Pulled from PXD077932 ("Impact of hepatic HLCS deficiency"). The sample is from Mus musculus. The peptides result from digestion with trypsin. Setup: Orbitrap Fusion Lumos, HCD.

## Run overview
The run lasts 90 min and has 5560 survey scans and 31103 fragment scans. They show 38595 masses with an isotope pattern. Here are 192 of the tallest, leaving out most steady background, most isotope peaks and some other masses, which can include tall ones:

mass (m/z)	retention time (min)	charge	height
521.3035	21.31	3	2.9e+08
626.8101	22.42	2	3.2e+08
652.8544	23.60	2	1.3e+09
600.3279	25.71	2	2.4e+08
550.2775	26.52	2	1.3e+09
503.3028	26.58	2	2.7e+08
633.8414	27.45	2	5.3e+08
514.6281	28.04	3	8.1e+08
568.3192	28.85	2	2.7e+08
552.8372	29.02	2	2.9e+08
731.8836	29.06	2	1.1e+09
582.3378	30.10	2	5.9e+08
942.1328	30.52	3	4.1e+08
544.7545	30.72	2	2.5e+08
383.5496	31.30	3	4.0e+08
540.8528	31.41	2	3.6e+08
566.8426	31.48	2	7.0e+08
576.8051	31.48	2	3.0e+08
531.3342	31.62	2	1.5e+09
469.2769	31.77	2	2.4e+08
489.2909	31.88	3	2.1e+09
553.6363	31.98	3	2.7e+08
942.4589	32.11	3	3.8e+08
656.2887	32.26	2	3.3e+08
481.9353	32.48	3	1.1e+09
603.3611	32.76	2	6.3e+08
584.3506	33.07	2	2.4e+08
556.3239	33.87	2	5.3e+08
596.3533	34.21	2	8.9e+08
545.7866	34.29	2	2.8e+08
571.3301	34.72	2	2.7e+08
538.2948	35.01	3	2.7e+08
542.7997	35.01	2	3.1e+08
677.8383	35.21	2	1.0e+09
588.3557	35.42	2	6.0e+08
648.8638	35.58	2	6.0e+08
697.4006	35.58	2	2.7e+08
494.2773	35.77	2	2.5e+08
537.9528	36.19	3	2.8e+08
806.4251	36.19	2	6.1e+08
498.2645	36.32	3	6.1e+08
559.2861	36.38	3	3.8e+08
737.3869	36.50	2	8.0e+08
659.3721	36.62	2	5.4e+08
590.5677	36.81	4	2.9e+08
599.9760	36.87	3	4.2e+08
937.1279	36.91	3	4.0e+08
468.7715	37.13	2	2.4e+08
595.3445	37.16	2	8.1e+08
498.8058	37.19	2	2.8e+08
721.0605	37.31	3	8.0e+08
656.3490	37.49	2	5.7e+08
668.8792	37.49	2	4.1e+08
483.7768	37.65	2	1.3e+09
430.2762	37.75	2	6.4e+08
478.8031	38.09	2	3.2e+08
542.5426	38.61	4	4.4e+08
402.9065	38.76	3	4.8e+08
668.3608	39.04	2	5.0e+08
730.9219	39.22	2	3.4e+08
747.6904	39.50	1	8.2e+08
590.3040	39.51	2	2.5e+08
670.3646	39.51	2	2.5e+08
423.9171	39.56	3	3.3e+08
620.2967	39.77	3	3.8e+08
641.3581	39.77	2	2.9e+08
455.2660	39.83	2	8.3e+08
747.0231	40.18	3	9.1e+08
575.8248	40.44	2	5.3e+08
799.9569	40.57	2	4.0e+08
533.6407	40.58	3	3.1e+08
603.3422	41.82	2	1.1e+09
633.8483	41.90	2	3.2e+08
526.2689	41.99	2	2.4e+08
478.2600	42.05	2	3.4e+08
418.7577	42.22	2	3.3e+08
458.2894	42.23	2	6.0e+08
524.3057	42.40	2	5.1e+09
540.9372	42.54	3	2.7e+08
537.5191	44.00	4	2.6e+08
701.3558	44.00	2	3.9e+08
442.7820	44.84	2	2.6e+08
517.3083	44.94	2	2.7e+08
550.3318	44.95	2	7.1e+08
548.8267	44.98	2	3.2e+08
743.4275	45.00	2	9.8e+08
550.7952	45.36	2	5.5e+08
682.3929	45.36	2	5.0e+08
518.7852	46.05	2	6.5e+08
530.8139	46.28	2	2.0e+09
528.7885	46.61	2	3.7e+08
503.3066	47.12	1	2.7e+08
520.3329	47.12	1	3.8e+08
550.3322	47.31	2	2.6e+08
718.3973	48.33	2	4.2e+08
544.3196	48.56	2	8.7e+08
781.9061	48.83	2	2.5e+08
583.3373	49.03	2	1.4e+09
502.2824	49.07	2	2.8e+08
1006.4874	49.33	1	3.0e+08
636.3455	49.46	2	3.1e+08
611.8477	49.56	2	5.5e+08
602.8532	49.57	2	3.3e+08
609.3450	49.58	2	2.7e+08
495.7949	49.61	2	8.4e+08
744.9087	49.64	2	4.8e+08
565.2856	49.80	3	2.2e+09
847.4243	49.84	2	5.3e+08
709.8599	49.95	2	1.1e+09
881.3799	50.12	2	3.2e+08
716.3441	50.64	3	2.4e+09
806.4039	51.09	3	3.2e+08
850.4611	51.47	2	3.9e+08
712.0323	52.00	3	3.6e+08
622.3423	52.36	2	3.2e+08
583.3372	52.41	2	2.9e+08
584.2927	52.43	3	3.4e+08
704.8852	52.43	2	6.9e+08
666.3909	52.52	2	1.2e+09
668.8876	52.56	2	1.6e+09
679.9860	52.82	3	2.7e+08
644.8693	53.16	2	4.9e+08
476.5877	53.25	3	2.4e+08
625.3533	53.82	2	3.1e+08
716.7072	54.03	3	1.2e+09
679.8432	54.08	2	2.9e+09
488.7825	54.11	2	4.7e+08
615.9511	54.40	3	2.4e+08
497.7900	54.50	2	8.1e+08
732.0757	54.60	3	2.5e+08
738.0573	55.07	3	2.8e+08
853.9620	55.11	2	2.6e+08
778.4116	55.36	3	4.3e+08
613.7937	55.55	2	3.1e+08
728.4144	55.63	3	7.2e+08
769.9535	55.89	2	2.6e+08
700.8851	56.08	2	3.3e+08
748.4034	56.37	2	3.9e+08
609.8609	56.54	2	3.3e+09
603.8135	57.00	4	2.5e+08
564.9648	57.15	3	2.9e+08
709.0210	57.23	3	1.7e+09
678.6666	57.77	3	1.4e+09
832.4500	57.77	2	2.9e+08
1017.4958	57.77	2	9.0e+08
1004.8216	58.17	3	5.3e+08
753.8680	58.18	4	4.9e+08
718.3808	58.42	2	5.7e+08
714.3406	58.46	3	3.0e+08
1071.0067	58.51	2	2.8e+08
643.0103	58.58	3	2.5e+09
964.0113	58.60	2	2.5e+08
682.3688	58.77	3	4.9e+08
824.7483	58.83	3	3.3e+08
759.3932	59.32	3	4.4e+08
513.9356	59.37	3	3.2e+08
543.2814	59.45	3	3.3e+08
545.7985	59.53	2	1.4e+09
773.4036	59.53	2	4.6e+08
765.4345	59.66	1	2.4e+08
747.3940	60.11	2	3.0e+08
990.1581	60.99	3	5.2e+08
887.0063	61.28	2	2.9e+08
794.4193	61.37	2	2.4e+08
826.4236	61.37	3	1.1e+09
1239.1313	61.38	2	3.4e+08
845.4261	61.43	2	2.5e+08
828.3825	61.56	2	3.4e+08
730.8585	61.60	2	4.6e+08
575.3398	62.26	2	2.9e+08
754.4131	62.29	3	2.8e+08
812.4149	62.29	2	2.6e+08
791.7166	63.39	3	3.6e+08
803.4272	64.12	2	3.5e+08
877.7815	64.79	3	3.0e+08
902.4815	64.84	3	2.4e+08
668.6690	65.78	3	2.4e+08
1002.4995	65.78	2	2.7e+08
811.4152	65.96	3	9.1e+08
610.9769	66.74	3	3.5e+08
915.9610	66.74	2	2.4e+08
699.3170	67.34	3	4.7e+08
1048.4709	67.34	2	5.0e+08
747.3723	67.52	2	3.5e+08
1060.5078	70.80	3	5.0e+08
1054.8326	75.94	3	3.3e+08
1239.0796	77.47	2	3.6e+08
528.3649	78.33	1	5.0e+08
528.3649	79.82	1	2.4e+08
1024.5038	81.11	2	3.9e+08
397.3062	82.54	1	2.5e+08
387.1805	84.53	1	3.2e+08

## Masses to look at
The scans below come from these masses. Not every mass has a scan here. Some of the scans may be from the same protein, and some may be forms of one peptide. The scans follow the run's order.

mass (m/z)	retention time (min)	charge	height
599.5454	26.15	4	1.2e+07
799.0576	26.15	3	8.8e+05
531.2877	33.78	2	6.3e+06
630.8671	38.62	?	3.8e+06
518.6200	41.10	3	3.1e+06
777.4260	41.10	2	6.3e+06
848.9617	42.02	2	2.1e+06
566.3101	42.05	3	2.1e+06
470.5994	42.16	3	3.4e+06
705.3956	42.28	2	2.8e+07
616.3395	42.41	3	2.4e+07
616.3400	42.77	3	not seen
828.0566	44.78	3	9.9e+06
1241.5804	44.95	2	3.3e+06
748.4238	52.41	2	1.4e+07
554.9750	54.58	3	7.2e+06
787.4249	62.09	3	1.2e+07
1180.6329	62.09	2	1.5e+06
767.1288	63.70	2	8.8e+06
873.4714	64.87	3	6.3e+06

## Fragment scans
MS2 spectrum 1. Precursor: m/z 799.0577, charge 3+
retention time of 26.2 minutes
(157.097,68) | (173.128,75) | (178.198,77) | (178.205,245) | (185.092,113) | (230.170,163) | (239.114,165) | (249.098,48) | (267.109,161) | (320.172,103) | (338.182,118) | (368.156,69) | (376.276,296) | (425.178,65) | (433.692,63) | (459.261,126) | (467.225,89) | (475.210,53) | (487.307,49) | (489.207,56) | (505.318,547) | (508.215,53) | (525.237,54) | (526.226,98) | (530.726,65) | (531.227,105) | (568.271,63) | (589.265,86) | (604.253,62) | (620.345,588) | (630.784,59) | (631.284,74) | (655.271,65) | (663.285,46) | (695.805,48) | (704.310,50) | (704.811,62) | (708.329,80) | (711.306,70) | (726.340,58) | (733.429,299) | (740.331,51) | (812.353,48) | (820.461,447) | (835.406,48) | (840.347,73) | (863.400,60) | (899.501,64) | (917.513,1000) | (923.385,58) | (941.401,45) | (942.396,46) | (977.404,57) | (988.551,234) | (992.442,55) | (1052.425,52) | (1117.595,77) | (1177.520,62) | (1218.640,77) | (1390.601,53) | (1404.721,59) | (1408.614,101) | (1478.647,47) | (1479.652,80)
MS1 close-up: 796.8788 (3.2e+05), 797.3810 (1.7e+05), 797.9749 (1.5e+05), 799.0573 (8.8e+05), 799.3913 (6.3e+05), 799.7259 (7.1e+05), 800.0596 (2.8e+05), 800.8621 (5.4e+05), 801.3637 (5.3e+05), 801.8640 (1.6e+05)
Assignment: VTHETSAHEGQTEAPSIDEK[TMT6plex] (prob. 99%)
Protein: Ubiquitin carboxyl-terminal hydrolase isozyme L3 (Uchl3, Q9JKB1) (or a close relative)
Matched peaks: y1 = 376.276, y2 = 505.318, y3 = 620.345, y4 = 733.429, y5 = 820.461, y6 = 917.513, y6^2 = 459.261, y7 = 988.551, y8 = 1117.595, y9 = 1218.640, b3 = 338.182, b4 = 467.225, b5 = 568.271, b7 = 726.340, b8 = 863.400, b9 = 992.442, b10^2 = 525.237, b11 = 1177.520, b11^2 = 589.265, b13^2 = 704.310, b14 = 1478.647, y2-H2O = 487.307, y6-H2O = 899.501, b3-H2O = 320.172, b7-H2O = 708.329, b12-H2O^2 = 630.784, a2 = 173.128, a8 = 835.406, internal PS-CO = 157.097, internal PS = 185.092, internal TH = 239.114, internal HE-H2O = 249.098, internal HE = 267.109, internal THE = 368.156, internal SAHE = 425.178, intact tag = 230.170, b12-H2O^2 M+1 = 631.284, b13^2 M+1 = 704.811, b14 M+1 = 1479.652

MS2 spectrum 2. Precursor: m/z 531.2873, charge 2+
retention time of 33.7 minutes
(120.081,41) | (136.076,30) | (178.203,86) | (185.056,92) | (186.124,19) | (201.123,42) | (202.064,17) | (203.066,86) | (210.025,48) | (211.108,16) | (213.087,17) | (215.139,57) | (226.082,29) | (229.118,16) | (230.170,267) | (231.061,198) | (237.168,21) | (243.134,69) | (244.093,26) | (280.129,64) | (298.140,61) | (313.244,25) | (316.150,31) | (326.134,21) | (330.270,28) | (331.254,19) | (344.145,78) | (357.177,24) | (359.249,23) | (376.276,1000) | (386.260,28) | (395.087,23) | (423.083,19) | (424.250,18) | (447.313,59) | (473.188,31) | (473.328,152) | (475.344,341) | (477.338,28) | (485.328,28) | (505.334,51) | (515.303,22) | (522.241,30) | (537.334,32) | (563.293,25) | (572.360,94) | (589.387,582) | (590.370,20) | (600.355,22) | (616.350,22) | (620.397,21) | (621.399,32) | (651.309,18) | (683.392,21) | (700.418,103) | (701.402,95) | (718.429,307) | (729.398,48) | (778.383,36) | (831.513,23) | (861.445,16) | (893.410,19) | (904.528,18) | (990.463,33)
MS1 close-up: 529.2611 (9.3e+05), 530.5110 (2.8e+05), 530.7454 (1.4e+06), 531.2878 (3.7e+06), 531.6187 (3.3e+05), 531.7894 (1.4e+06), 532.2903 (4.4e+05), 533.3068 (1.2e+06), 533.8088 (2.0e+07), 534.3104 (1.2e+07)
Assignment: DDLENVK[TMT6plex] (prob. 98%)
Protein: Integrin beta-1 (Itgb1, P09055)
Matched peaks: y1 = 376.276, y2 = 475.344, y3 = 589.387, y4 = 718.429, y5 = 831.513, b2 = 231.061, b3 = 344.145, b4 = 473.188, y1-NH3 = 359.249, y3-NH3 = 572.360, y4-H2O = 700.418, y4-NH3 = 701.402, b3-H2O = 326.134, a2 = 203.066, a3 = 316.150, internal DL-CO = 201.123, internal LE-CO = 215.139, internal EN-H2O = 226.082, internal DL = 229.118, internal LE = 243.134, internal EN = 244.093, internal LEN = 357.177, intact tag = 230.170

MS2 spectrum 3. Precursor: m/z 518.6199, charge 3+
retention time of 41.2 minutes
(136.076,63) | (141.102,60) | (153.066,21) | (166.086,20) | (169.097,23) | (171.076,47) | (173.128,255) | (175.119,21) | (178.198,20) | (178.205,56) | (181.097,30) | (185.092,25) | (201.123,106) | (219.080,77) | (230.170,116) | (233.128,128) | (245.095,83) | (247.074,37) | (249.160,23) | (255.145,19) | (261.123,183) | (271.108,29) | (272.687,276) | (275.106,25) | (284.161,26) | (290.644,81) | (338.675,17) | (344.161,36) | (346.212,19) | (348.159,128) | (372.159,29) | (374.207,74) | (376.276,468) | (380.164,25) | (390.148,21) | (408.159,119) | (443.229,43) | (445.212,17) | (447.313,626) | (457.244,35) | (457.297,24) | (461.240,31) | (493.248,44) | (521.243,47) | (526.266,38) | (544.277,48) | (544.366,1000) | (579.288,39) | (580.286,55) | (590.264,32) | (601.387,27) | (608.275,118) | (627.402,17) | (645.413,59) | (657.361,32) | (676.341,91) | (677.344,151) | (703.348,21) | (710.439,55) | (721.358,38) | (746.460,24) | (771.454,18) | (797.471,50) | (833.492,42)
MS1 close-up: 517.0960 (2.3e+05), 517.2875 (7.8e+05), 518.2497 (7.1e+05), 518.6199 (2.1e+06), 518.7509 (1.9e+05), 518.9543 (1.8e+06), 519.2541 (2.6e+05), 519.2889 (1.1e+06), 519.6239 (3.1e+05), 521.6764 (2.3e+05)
Assignment: TVM[Oxidation]PYISTTPAK[TMT6plex] (prob. 99%)
Protein: Integrin beta-1 (Itgb1, P09055)
Matched peaks: y1 = 376.276, y2 = 447.313, y3 = 544.366, y3^2 = 272.687, y4 = 645.413, y5 = 746.460, y6 = 833.492, b2 = 201.123, b3 = 348.159, b4 = 445.212, b5 = 608.275, b6 = 721.358, y4-H2O = 627.402, b3-CH4SO = 284.161, b5-CH4SO = 544.277, b5-H2O = 590.264, b6-CH4SO = 657.361, b6-H2O = 703.348, a2 = 173.128, internal PA-CO = 141.102, internal PA = 169.097, internal PY-CO = 233.128, internal M[Oxidation]P = 245.095, internal PY = 261.123, internal VM[Oxidation]P = 344.161, internal PYI = 374.207, internal M[Oxidation]PY = 408.159, internal PYIS = 461.240, internal M[Oxidation]PYI = 521.243, Imm-Y = 136.076, intact tag = 230.170

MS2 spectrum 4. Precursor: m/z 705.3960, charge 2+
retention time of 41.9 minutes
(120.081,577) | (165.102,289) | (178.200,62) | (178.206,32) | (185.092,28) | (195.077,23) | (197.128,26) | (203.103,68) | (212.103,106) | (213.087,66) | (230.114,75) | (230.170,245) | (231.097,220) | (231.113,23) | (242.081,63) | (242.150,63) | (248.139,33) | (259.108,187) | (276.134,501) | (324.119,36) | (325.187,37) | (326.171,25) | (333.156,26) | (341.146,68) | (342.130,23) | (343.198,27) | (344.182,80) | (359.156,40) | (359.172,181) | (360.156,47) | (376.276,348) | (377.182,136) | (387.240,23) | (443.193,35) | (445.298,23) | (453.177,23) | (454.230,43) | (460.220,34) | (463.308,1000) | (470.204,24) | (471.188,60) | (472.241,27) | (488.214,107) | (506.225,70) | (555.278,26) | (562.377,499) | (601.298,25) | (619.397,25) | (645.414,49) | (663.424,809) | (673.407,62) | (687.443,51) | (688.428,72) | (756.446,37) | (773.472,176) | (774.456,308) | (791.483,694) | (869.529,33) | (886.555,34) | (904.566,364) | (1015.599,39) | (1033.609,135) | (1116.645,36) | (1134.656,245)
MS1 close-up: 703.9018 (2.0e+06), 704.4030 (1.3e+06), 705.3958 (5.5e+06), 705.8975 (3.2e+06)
Assignment: FQTEIQTVSK[TMT6plex] (prob. 99%)
Protein: Aspartate--tRNA ligase, cytoplasmic (Dars1, Q922B2)
Matched peaks: y1 = 376.276, y2 = 463.308, y3 = 562.377, y4 = 663.424, y5 = 791.483, y6 = 904.566, y7 = 1033.609, y8 = 1134.656, b2 = 276.134, b3 = 377.182, b4 = 506.225, y2-H2O = 445.298, y4-H2O = 645.414, y5-H2O = 773.472, y5-NH3 = 774.456, y5-H2O^2 = 387.240, y6-H2O = 886.555, y7-H2O = 1015.599, y8-H2O = 1116.645, b2-NH3 = 259.108, b3-H2O = 359.172, b3-NH3 = 360.156, b4-H2O = 488.214, b5-H2O = 601.298, a2 = 248.139, internal TE-CO = 203.103, internal QT-H2O = 212.103, internal TE-H2O = 213.087, internal QT = 230.114, internal TE = 231.097, internal IQ = 242.150, internal IQT-H2O = 325.187, internal TEI-H2O = 326.171, internal QTE-H2O = 341.146, internal IQT = 343.198, internal TEI = 344.182, internal QTE = 359.156, internal QTEI = 472.241, Imm-F = 120.081, intact tag = 230.170

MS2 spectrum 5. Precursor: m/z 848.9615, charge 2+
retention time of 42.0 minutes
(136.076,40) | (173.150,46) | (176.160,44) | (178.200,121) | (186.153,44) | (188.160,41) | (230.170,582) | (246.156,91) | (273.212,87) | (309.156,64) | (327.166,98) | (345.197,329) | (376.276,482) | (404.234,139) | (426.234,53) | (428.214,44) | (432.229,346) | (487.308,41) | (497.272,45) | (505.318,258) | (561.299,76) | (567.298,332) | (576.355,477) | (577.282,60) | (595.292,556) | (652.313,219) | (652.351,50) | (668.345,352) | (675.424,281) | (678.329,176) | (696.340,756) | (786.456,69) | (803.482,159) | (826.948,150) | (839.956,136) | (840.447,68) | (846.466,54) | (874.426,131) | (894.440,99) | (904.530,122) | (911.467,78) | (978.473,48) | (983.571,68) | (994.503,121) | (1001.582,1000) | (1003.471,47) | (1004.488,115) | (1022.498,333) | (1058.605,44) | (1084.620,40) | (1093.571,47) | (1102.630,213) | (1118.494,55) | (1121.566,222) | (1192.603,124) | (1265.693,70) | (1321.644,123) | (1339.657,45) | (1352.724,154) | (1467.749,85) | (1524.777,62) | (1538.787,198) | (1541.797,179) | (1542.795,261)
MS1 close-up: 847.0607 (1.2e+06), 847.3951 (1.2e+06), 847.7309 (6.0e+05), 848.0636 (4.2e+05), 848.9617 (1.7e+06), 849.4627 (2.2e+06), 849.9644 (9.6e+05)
Assignment: [TMT6plex]-DSYTPTQVAEK[TMT6plex] (prob. 99%)
Protein: Glutamine-dependent NAD(+) synthetase (Nadsyn1, Q711T7)
Matched peaks: y1 = 376.276, y2 = 505.318, y3 = 576.355, y4 = 675.424, y5 = 803.482, y6 = 904.530, y7 = 1001.582, y8 = 1102.630, y9 = 1265.693, y10 = 1352.724, b1 = 345.197, b2 = 432.229, b3 = 595.292, b4 = 696.340, b6 = 894.440, b7 = 1022.498, b8 = 1121.566, b9 = 1192.603, b10 = 1321.644, y2-H2O = 487.308, y5-NH3 = 786.456, y7-H2O = 983.571, y8-H2O = 1084.620, b3-H2O = 577.282, b4-H2O = 678.329, b7-H2O = 1004.488, a2 = 404.234, a3 = 567.298, a4 = 668.345, a7 = 994.503, a8 = 1093.571, prec-H2O^2 = 839.956, prec-NH3^2 = 840.447, internal PTQ-H2O = 309.156, internal PTQ = 327.166, internal PTQV = 426.234, internal TPTQ = 428.214, internal PTQVA = 497.272, Imm-Y = 136.076, intact tag = 230.170

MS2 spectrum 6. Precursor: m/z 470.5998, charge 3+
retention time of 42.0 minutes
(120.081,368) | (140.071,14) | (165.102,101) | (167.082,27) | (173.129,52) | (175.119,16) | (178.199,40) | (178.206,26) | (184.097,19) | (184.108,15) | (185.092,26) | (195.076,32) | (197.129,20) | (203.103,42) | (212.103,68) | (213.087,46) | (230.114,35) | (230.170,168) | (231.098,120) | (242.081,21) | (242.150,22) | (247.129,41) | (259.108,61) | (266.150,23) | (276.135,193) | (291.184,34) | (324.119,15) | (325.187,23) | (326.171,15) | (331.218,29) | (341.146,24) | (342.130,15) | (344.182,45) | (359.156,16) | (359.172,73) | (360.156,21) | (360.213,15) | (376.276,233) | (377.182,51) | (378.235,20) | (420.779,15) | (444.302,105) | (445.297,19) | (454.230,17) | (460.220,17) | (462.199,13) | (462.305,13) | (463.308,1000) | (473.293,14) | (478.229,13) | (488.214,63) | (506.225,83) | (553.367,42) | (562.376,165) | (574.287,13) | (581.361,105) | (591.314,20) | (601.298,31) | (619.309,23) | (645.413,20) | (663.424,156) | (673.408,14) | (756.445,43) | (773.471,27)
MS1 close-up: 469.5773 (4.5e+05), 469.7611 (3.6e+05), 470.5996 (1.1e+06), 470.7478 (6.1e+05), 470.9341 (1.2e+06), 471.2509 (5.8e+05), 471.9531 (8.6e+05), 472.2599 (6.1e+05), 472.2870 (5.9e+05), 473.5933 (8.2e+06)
Same neutral mass as scan 4, in a different charge state and at about the same time. Recurring here: that scan's b2, b3, b4, y1, y2, y3 and y4.
Assignment: FQTEIQTVSK[TMT6plex] (prob. 99%)
Protein: Aspartate--tRNA ligase, cytoplasmic (Dars1, Q922B2)
Matched peaks: y1 = 376.276, y2 = 463.308, y3 = 562.376, y4 = 663.424, b2 = 276.135, b3 = 377.182, b4 = 506.225, b5 = 619.309, y2-H2O = 445.297, y4-H2O = 645.413, y5-H2O = 773.471, b2-NH3 = 259.108, b3-H2O = 359.172, b3-NH3 = 360.156, b4-H2O = 488.214, b5-H2O = 601.298, a4 = 478.229, a5 = 591.314, internal TE-CO = 203.103, internal QT-H2O = 212.103, internal TE-H2O = 213.087, internal QT = 230.114, internal TE = 231.098, internal IQ = 242.150, internal TEI-H2O = 326.171, internal QTE-H2O = 341.146, internal TEI = 344.182, internal QTE = 359.156, Imm-F = 120.081, intact tag = 230.170

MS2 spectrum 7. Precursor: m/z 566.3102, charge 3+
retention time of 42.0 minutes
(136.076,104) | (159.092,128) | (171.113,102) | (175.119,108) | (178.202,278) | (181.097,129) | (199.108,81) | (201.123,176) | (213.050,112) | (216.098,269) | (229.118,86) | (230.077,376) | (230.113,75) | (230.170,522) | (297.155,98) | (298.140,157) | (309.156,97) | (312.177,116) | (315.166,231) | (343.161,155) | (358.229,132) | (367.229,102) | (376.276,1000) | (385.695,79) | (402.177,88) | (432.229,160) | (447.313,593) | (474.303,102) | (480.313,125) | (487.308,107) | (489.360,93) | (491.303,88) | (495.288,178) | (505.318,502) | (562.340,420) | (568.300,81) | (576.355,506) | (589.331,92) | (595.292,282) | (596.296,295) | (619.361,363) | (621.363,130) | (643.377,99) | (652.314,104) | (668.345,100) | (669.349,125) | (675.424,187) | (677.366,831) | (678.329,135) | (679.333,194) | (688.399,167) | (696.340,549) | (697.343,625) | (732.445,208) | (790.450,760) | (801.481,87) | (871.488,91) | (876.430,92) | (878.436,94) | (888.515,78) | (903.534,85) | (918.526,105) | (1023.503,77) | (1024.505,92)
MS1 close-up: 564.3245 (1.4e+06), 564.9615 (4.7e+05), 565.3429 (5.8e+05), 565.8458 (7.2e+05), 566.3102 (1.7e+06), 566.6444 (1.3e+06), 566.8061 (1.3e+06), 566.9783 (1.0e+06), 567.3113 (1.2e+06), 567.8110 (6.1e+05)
Same neutral mass as scan 5, in a different charge state and at about the same time. Recurring here: that scan's b2, b3, b4, y1, y2, y3 and y4.
Assignment: [TMT6plex]-DSYTPTQVAEK[TMT6plex] (prob. 99%)
Protein: Glutamine-dependent NAD(+) synthetase (Nadsyn1, Q711T7)
Matched peaks: y1 = 376.276, y2 = 505.318, y3 = 576.355, y4 = 675.424, b2 = 432.229, b3 = 595.292, b4 = 696.340, y2-H2O = 487.308, b4-H2O = 678.329, b6-H2O = 876.430, a4 = 668.345, Imm-Y = 136.076, intact tag = 230.170

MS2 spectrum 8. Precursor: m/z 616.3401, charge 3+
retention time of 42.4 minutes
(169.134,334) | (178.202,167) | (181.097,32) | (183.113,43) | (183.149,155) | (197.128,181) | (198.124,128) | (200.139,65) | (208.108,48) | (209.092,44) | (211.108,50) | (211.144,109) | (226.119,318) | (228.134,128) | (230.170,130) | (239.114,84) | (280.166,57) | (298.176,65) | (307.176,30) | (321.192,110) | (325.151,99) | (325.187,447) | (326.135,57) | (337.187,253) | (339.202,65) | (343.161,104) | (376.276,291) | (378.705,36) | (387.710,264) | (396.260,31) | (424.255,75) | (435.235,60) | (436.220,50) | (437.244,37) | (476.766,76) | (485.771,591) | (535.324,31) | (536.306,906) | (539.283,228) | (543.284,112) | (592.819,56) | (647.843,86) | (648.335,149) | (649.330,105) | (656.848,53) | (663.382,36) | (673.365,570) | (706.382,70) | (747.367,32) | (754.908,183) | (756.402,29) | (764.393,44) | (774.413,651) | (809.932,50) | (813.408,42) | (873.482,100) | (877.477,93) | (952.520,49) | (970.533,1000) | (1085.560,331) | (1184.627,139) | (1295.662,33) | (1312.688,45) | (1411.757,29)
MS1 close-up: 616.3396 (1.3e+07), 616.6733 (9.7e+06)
Assignment: LPQPVQVDPVTHC[Carbamidomethyl]K[TMT6plex] (prob. 99%)
Protein: Integrin beta-1 (Itgb1, P09055)
Matched peaks: y1 = 376.276, y2 = 536.306, y3 = 673.365, y3^2 = 337.187, y4 = 774.413, y4^2 = 387.710, y5 = 873.482, y5^2 = 437.244, y6 = 970.533, y6^2 = 485.771, y7 = 1085.560, y7^2 = 543.284, y8 = 1184.627, y8^2 = 592.819, y9 = 1312.688, y9^2 = 656.848, y10 = 1411.757, y10^2 = 706.382, y11^2 = 754.908, b2 = 211.144, b3 = 339.202, b5 = 535.324, b6 = 663.382, b8 = 877.477, y4-H2O = 756.402, y4-H2O^2 = 378.705, y6-H2O = 952.520, y6-H2O^2 = 476.766, y9-NH3 = 1295.662, y9-NH3^2 = 648.335, y12-H2O^2 = 809.932, b3-H2O = 321.192, b12-NH3^2 = 647.843, a2 = 183.149, internal PV-CO = 169.134, internal PV = 197.128, internal PQ-CO = 198.124, internal VQ-CO = 200.139, internal PQ = 226.119, internal VQ = 228.134, internal TH = 239.114, internal PVT-H2O = 280.166, internal PVT = 298.176, internal QPV = 325.187, internal QVD = 343.161, internal PVQV = 424.255, internal PVTH = 435.235, internal PVQVD = 539.283, intact tag = 230.170

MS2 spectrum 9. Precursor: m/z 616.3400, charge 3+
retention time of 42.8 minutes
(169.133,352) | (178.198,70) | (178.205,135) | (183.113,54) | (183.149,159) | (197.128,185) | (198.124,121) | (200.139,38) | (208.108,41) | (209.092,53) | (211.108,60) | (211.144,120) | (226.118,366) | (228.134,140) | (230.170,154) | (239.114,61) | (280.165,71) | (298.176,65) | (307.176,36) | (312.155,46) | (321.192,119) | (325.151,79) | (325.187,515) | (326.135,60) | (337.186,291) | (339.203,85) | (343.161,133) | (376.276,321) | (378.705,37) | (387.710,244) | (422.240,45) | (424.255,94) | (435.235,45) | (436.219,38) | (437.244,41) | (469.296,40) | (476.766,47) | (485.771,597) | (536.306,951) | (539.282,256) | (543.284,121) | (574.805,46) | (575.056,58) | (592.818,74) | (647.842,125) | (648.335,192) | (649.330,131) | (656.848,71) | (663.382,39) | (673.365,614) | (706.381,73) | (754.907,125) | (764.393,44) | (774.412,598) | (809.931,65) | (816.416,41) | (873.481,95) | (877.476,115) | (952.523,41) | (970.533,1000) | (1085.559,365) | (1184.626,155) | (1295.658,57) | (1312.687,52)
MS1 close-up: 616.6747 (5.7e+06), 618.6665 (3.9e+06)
The same precursor as scan 8 and at about the same time. Recurring here: that scan's y7, y7^2, y8, y8^2, y9, y9^2, y10^2 and y11^2.
Assignment: LPQPVQVDPVTHC[Carbamidomethyl]K[TMT6plex] (prob. 99%)
Protein: Integrin beta-1 (Itgb1, P09055)
Matched peaks: y1 = 376.276, y2 = 536.306, y3 = 673.365, y3^2 = 337.186, y4 = 774.412, y4^2 = 387.710, y5 = 873.481, y5^2 = 437.244, y6 = 970.533, y6^2 = 485.771, y7 = 1085.559, y7^2 = 543.284, y8 = 1184.626, y8^2 = 592.818, y9 = 1312.687, y9^2 = 656.848, y10^2 = 706.381, y11^2 = 754.907, b2 = 211.144, b3 = 339.203, b6 = 663.382, b8 = 877.476, y4-H2O^2 = 378.705, y6-H2O = 952.523, y6-H2O^2 = 476.766, y9-NH3 = 1295.658, y9-NH3^2 = 648.335, y12-H2O^2 = 809.931, b3-H2O = 321.192, b12-NH3^2 = 647.842, a2 = 183.149, internal PV-CO = 169.133, internal PV = 197.128, internal PQ-CO = 198.124, internal VQ-CO = 200.139, internal PQ = 226.118, internal VQ = 228.134, internal TH = 239.114, internal PVT-H2O = 280.165, internal PVT = 298.176, internal VDP = 312.155, internal QPV = 325.187, internal QVD = 343.161, internal PQPV = 422.240, internal PVQV = 424.255, internal PVTH = 435.235, internal PVQVD = 539.282, intact tag = 230.170

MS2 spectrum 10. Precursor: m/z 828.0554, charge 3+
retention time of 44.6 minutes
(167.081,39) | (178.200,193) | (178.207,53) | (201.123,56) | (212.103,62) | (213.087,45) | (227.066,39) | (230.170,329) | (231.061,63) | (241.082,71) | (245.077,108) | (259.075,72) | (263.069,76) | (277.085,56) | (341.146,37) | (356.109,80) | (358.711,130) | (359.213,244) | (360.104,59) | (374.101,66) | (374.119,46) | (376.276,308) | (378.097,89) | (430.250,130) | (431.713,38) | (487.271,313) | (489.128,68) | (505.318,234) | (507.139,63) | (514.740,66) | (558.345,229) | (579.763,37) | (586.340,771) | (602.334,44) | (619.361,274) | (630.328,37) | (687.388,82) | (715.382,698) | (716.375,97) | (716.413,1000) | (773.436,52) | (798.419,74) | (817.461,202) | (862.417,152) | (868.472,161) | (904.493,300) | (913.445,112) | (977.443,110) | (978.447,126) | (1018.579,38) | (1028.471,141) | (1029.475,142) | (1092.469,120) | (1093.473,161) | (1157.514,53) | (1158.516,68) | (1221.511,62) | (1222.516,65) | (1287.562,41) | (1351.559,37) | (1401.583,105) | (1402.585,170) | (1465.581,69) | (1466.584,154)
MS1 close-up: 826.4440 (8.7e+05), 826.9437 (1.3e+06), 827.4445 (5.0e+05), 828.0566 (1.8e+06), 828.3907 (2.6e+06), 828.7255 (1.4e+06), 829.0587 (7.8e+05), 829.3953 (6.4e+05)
Assignment: [TMT6plex]-EAGVEM[Oxidation]DDEEDLSTPNEK[TMT6plex] (prob. 99%)
Protein: Aspartate--tRNA ligase, cytoplasmic (Dars1, Q922B2)
Matched peaks: y1 = 376.276, y2 = 505.318, y3 = 619.361, y4 = 716.413, y4^2 = 358.711, y5 = 817.461, y6 = 904.493, b1 = 359.213, b2 = 430.250, b3 = 487.271, b4 = 586.340, b5 = 715.382, b6 = 862.417, b7 = 977.443, b8 = 1092.469, b9 = 1221.511, b11 = 1465.581, y3-NH3 = 602.334, b6-CH4SO = 798.419, b7-CH4SO = 913.445, b8-CH4SO = 1028.471, b9-CH4SO = 1157.514, b11-CH4SO = 1401.583, a4 = 558.345, a5 = 687.388, internal LS = 201.123, internal PN = 212.103, internal DE-H2O = 227.066, internal DD = 231.061, internal DE = 245.077, internal EM[Oxidation]-H2O = 259.075, internal M[Oxidation]D = 263.069, internal EM[Oxidation] = 277.085, internal PNE = 341.146, internal DEE-H2O = 356.109, internal DDE = 360.104, internal DEE = 374.119, internal M[Oxidation]DD = 378.097, internal EM[Oxidation]DD = 507.139, intact tag = 230.170, b7 M+1 = 978.447, b8-CH4SO M+1 = 1029.475, b8 M+1 = 1093.473, b9-CH4SO M+1 = 1158.516, b9 M+1 = 1222.516, b11-CH4SO M+1 = 1402.585

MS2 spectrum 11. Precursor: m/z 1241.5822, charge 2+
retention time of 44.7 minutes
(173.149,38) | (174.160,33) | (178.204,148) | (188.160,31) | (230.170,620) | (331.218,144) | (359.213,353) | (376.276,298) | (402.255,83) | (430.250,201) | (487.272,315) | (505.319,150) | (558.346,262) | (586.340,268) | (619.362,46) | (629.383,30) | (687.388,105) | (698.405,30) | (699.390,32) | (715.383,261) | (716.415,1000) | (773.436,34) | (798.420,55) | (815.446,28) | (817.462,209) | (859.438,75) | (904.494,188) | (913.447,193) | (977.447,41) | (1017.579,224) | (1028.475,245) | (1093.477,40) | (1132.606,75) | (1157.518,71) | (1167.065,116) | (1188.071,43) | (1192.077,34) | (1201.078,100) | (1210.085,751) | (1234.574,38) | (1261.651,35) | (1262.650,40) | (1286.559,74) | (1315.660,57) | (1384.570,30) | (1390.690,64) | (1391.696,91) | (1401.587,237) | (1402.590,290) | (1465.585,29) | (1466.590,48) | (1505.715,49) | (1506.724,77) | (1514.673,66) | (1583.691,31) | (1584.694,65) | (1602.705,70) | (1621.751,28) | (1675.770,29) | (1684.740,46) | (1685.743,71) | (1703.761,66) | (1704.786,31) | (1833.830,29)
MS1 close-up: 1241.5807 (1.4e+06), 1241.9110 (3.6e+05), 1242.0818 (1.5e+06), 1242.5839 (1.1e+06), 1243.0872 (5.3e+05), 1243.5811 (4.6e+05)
Same neutral mass as scan 10, in a different charge state and at about the same time. The peaks in common include that scan's b7, b11, y1, y2, y3, y4, y5 and y6.
Assignment: [TMT6plex]-EAGVEM[Oxidation]DDEEDLSTPNEK[TMT6plex] (prob. 99%)
Protein: Aspartate--tRNA ligase, cytoplasmic (Dars1, Q922B2)
Matched peaks: y1 = 376.276, y2 = 505.319, y3 = 619.362, y4 = 716.415, y5 = 817.462, y6 = 904.494, y7 = 1017.579, y8 = 1132.606, y9 = 1261.651, y10 = 1390.690, y11 = 1505.715, b1 = 359.213, b2 = 430.250, b3 = 487.272, b4 = 586.340, b5 = 715.383, b7 = 977.447, b11 = 1465.585, y4-H2O = 698.405, y4-NH3 = 699.390, b6-CH4SO = 798.420, b7-CH4SO = 913.447, b8-CH4SO = 1028.475, b9-CH4SO = 1157.518, b10-CH4SO = 1286.559, b11-CH4SO = 1401.587, b12-CH4SO = 1514.673, a1 = 331.218, a2 = 402.255, a4 = 558.346, a5 = 687.388, intact tag = 230.170, y9 M+1 = 1262.650, y10 M+1 = 1391.696, b11-CH4SO M+1 = 1402.590, b11 M+1 = 1466.590, y11 M+1 = 1506.724

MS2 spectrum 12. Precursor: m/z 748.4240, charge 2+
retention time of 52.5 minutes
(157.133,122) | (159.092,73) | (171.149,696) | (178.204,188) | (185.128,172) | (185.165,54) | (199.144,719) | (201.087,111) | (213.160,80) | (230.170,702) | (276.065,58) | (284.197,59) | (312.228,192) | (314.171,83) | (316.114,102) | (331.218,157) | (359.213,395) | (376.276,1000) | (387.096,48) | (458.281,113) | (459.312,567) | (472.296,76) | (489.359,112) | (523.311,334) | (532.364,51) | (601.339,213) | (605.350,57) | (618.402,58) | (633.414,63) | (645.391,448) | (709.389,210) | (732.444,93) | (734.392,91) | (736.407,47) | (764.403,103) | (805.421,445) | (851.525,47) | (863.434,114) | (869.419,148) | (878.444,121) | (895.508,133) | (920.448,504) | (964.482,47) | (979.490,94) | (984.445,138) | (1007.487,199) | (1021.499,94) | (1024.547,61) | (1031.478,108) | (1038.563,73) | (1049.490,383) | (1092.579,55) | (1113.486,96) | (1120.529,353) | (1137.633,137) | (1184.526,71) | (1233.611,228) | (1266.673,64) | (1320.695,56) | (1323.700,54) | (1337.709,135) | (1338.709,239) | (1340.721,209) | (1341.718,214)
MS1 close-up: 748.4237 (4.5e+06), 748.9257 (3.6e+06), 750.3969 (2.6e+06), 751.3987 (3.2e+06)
Assignment: [TMT6plex]-EVFEETGVK[TMT6plex] (prob. 95%)
Protein: Nucleoside diphosphate-linked moiety X motif 6 (Nudt6, Q8CH40)
Matched peaks: y1 = 376.276, y3 = 532.364, y4 = 633.414, y7 = 1038.563, y8 = 1137.633, b1 = 359.213, b2 = 458.281, b3 = 605.350, b4 = 734.392, b5 = 863.434, b6 = 964.482, b7 = 1021.499, a1 = 331.218, intact tag = 230.170
Further peaks fit a co-eluting peptide: [TMT6plex]-ELEYNEIK[TMT6plex] [z=2] - b2 = 472.296, y2 = 489.359, b3 = 601.339, y3 = 618.402, y4 = 732.444, b4 = 764.403, b5 = 878.444, y5 = 895.508, b6 = 1007.487, y6 = 1024.547

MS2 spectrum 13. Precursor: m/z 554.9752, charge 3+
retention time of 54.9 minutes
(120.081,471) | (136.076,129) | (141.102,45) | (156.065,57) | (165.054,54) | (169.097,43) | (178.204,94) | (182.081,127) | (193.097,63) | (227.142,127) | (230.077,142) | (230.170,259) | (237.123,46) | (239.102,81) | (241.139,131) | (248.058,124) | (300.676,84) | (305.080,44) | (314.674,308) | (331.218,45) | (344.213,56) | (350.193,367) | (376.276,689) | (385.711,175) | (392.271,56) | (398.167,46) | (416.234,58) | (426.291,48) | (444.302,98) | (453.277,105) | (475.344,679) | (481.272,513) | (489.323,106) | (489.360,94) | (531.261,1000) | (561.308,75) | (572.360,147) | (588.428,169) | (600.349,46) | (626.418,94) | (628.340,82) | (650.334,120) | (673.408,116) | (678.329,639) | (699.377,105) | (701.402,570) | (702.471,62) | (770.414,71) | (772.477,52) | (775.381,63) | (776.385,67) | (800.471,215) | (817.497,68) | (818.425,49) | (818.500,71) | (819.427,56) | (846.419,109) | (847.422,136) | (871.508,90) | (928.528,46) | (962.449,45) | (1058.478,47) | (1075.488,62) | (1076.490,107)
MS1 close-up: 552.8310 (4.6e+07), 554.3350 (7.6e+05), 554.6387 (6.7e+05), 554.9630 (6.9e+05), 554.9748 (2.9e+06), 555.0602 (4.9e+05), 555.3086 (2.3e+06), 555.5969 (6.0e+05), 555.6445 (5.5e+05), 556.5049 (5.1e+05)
Assignment: [TMT6plex]-GEDFPAN[Deamidated]NIVK[TMT6plex] (prob. 70%); else [TMT6plex]-GEDFPANN[Deamidated]IVK[TMT6plex] (prob. 25%)
Positional isomers that this scan does not fully resolve.
Protein: Translocon-associated protein subunit alpha (Ssr1, Q9CY50)
Matched peaks for the first candidate: y1 = 376.276, y2 = 475.344, y3 = 588.428, y4 = 702.471, y5 = 817.497, b2 = 416.234, b3 = 531.261, b4 = 678.329, b5 = 775.381, b6 = 846.419, b8 = 1075.488, y5-NH3 = 800.471, y6-NH3 = 871.508, a4 = 650.334, a6 = 818.425, internal PA-CO = 141.102, internal PA = 169.097, internal N[Deamidated]N = 230.077, internal PAN[Deamidated]N = 398.167, Imm-F = 120.081, intact tag = 230.170, y5 M+1 = 818.500

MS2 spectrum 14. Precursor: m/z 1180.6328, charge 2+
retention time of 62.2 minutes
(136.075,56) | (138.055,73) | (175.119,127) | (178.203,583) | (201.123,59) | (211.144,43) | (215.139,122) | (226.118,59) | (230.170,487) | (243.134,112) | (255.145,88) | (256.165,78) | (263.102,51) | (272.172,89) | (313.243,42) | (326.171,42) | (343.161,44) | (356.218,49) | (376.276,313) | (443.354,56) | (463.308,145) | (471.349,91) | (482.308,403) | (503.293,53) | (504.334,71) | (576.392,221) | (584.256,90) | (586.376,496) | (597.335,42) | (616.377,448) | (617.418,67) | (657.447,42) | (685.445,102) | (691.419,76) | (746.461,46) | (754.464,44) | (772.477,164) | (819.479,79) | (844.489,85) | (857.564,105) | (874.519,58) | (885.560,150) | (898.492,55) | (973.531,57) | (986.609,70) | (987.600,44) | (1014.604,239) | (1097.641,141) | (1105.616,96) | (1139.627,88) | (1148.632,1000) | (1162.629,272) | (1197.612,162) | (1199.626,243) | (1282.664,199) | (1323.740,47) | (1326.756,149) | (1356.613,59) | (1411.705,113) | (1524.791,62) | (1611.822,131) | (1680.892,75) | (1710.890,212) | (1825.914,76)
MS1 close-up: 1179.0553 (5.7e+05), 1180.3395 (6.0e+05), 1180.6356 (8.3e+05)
Assignment: K[TMT6plex]LDVSIEM[Oxidation]PEELDISQLR (prob. 75%); else [TMT6plex]-KLDVSIEM[Oxidation]PEELDISQLR (prob. 25%)
Positional isomers that this scan does not fully resolve.
Protein: Ubiquitin carboxyl-terminal hydrolase 5 (Usp5, P56399)
Matched peaks for the first candidate: y1 = 175.119, y4 = 503.293, y5 = 616.377, y7 = 844.489, y8 = 973.531, y10 = 1199.626, b2 = 471.349, b3 = 586.376, b4 = 685.445, b5 = 772.477, b6 = 885.560, b7 = 1014.604, y11-CH4SO = 1282.664, y12-CH4SO = 1411.705, y13-CH4SO = 1524.791, y14-CH4SO = 1611.822, y15-CH4SO = 1710.890, y16-CH4SO = 1825.914, b5-H2O = 754.464, b8-CH4SO = 1097.641, b10-CH4SO = 1323.740, b13-CH4SO = 1680.892, a2 = 443.354, a4 = 657.447, a6 = 857.564, a7 = 986.609, prec-CH4SO^2 = 1148.632, internal PEELD = 584.256, intact tag = 230.170

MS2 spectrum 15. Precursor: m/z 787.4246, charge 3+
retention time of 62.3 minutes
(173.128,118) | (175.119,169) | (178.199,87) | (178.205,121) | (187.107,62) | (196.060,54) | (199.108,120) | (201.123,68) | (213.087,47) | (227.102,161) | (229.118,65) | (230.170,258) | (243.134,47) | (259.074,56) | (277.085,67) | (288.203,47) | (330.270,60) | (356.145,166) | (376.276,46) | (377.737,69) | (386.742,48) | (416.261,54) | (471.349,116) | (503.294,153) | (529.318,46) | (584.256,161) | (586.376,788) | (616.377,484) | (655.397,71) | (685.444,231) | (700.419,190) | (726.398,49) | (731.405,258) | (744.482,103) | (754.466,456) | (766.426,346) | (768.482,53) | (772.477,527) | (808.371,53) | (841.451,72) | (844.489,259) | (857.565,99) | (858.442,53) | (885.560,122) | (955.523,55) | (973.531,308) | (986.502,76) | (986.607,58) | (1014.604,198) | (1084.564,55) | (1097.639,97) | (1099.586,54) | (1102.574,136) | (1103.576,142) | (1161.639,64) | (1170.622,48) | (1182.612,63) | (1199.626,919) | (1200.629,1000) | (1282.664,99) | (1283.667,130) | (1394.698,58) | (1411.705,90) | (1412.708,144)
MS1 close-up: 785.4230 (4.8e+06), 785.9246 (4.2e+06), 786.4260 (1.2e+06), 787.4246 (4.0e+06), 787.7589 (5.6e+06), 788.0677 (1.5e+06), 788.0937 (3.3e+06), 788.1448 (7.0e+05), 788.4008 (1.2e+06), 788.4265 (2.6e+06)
Assignment: K[TMT6plex]LDVSIEM[Oxidation]PEELDISQLR (prob. 99%)
Protein: Ubiquitin carboxyl-terminal hydrolase 5 (Usp5, P56399)
Matched peaks: y1 = 175.119, y2 = 288.203, y3 = 416.261, y4 = 503.294, y5 = 616.377, y6 = 731.405, y7 = 844.489, y8 = 973.531, y9 = 1102.574, y10 = 1199.626, b2 = 471.349, b3 = 586.376, b4 = 685.444, b5 = 772.477, b5^2 = 386.742, b6 = 885.560, b7 = 1014.604, b8 = 1161.639, y8-H2O = 955.523, y9-H2O = 1084.564, y11-CH4SO = 1282.664, y12-CH4SO = 1411.705, b5-H2O = 754.466, b5-H2O^2 = 377.737, b8-CH4SO = 1097.639, a1 = 330.270, a5 = 744.482, a6 = 857.565, a7 = 986.607, internal SI-CO = 173.128, internal VS = 187.107, internal PE-CO = 199.108, internal SI = 201.123, internal PE = 227.102, internal LD = 229.118, internal IE = 243.134, internal EM[Oxidation]-H2O = 259.074, internal EM[Oxidation] = 277.085, internal PEE = 356.145, internal PEELD = 584.256, intact tag = 230.170, y9 M+1 = 1103.576, y10 M+1 = 1200.629, y11-CH4SO M+1 = 1283.667, y12-CH4SO M+1 = 1412.708

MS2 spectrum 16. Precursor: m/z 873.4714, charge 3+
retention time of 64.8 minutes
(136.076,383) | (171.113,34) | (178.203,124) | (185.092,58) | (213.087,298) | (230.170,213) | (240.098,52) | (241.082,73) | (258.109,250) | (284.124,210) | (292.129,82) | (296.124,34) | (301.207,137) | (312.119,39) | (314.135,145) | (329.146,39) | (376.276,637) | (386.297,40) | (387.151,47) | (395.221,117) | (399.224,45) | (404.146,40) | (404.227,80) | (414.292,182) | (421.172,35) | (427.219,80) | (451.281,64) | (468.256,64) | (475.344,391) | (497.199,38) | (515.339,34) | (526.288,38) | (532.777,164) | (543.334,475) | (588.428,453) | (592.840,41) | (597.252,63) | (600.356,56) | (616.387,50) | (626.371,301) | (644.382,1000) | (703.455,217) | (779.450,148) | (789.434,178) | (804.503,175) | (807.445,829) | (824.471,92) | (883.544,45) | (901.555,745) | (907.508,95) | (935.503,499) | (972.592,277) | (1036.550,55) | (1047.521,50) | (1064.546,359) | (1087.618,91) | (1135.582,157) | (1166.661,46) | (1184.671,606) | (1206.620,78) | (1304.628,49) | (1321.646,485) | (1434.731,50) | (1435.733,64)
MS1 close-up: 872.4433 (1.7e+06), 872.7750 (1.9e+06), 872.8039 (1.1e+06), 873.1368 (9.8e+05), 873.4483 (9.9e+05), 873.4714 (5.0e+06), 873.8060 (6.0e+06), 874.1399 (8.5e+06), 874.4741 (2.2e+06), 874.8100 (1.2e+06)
Assignment: [TMT6plex]-AIETYQEAADLPDAPTDLVK[TMT6plex] (prob. 99%)
Protein: Aspartyl/asparaginyl beta-hydroxylase (Asph, Q8BSY0)
Matched peaks: y1 = 376.276, y2 = 475.344, y3 = 588.428, y4 = 703.455, y5 = 804.503, y6 = 901.555, y6^2 = 451.281, y7 = 972.592, y8 = 1087.618, y9 = 1184.671, y9^2 = 592.840, b1 = 301.207, b2 = 414.292, b3 = 543.334, b4 = 644.382, b5 = 807.445, b6 = 935.503, b7 = 1064.546, b8 = 1135.582, b9 = 1206.620, b10 = 1321.646, b11 = 1434.731, y6-H2O = 883.544, y9-H2O = 1166.661, b4-H2O = 626.371, b5-H2O = 789.434, b7-NH3 = 1047.521, b10-NH3 = 1304.628, a2 = 386.297, a3 = 515.339, a4 = 616.387, a5 = 779.450, a6 = 907.508, a7 = 1036.550, internal PD-CO = 185.092, internal PD = 213.087, internal QE-H2O = 240.098, internal QE = 258.109, internal PDA = 284.124, internal YQ = 292.129, internal PTD-H2O = 296.124, internal PTD = 314.135, internal QEA = 329.146, internal EAAD = 387.151, internal YQE = 421.172, internal PTDL = 427.219, internal PTDLV = 526.288, internal PDAPTD = 597.252, Imm-Y = 136.076, intact tag = 230.170, b11 M+1 = 1435.733

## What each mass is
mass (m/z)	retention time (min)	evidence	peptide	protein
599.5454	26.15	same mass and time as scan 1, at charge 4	VTHETSAHEGQTEAPSIDEK[TMT6plex]	Uchl3 (or a close relative)
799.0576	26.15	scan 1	VTHETSAHEGQTEAPSIDEK[TMT6plex]	Uchl3 (or a close relative)
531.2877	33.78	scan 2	DDLENVK[TMT6plex]	Itgb1
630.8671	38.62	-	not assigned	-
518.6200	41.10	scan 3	TVM[Oxidation]PYISTTPAK[TMT6plex]	Itgb1
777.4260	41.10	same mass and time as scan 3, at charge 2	TVM[Oxidation]PYISTTPAK[TMT6plex]	Itgb1
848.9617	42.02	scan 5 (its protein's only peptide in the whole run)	[TMT6plex]-DSYTPTQVAEK[TMT6plex]	Nadsyn1 (rests on one peptide)
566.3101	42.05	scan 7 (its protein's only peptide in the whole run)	[TMT6plex]-DSYTPTQVAEK[TMT6plex]	Nadsyn1 (rests on one peptide)
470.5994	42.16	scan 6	FQTEIQTVSK[TMT6plex]	Dars1
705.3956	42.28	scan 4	FQTEIQTVSK[TMT6plex]	Dars1
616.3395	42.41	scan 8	LPQPVQVDPVTHC[Carbamidomethyl]K[TMT6plex]	Itgb1
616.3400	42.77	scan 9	LPQPVQVDPVTHC[Carbamidomethyl]K[TMT6plex]	Itgb1
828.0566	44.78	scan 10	[TMT6plex]-EAGVEM[Oxidation]DDEEDLSTPNEK[TMT6plex]	Dars1
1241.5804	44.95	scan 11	[TMT6plex]-EAGVEM[Oxidation]DDEEDLSTPNEK[TMT6plex]	Dars1
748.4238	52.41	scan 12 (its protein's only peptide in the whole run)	[TMT6plex]-EVFEETGVK[TMT6plex]	Nudt6 (rests on one peptide)
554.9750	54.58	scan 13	[TMT6plex]-GEDFPAN[Deamidated]NIVK[TMT6plex] (site uncertain)	Ssr1
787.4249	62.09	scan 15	K[TMT6plex]LDVSIEM[Oxidation]PEELDISQLR	Usp5
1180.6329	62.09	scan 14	K[TMT6plex]LDVSIEM[Oxidation]PEELDISQLR (site uncertain)	Usp5
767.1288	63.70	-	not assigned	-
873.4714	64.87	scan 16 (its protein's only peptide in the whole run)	[TMT6plex]-AIETYQEAADLPDAPTDLVK[TMT6plex]	Asph (rests on one peptide)

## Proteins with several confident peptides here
- Scans 2, 3, 8 and 9: 3 peptides of Integrin beta-1 (Itgb1, P09055). These scans cover residues 157-163, 191-202 and 679-692 of its 798 residues.
- Scans 4, 6, 10 and 11: 2 peptides of Aspartate--tRNA ligase, cytoplasmic (Dars1, Q922B2). These scans cover residues 321-330 and 357-374 of its 501 residues.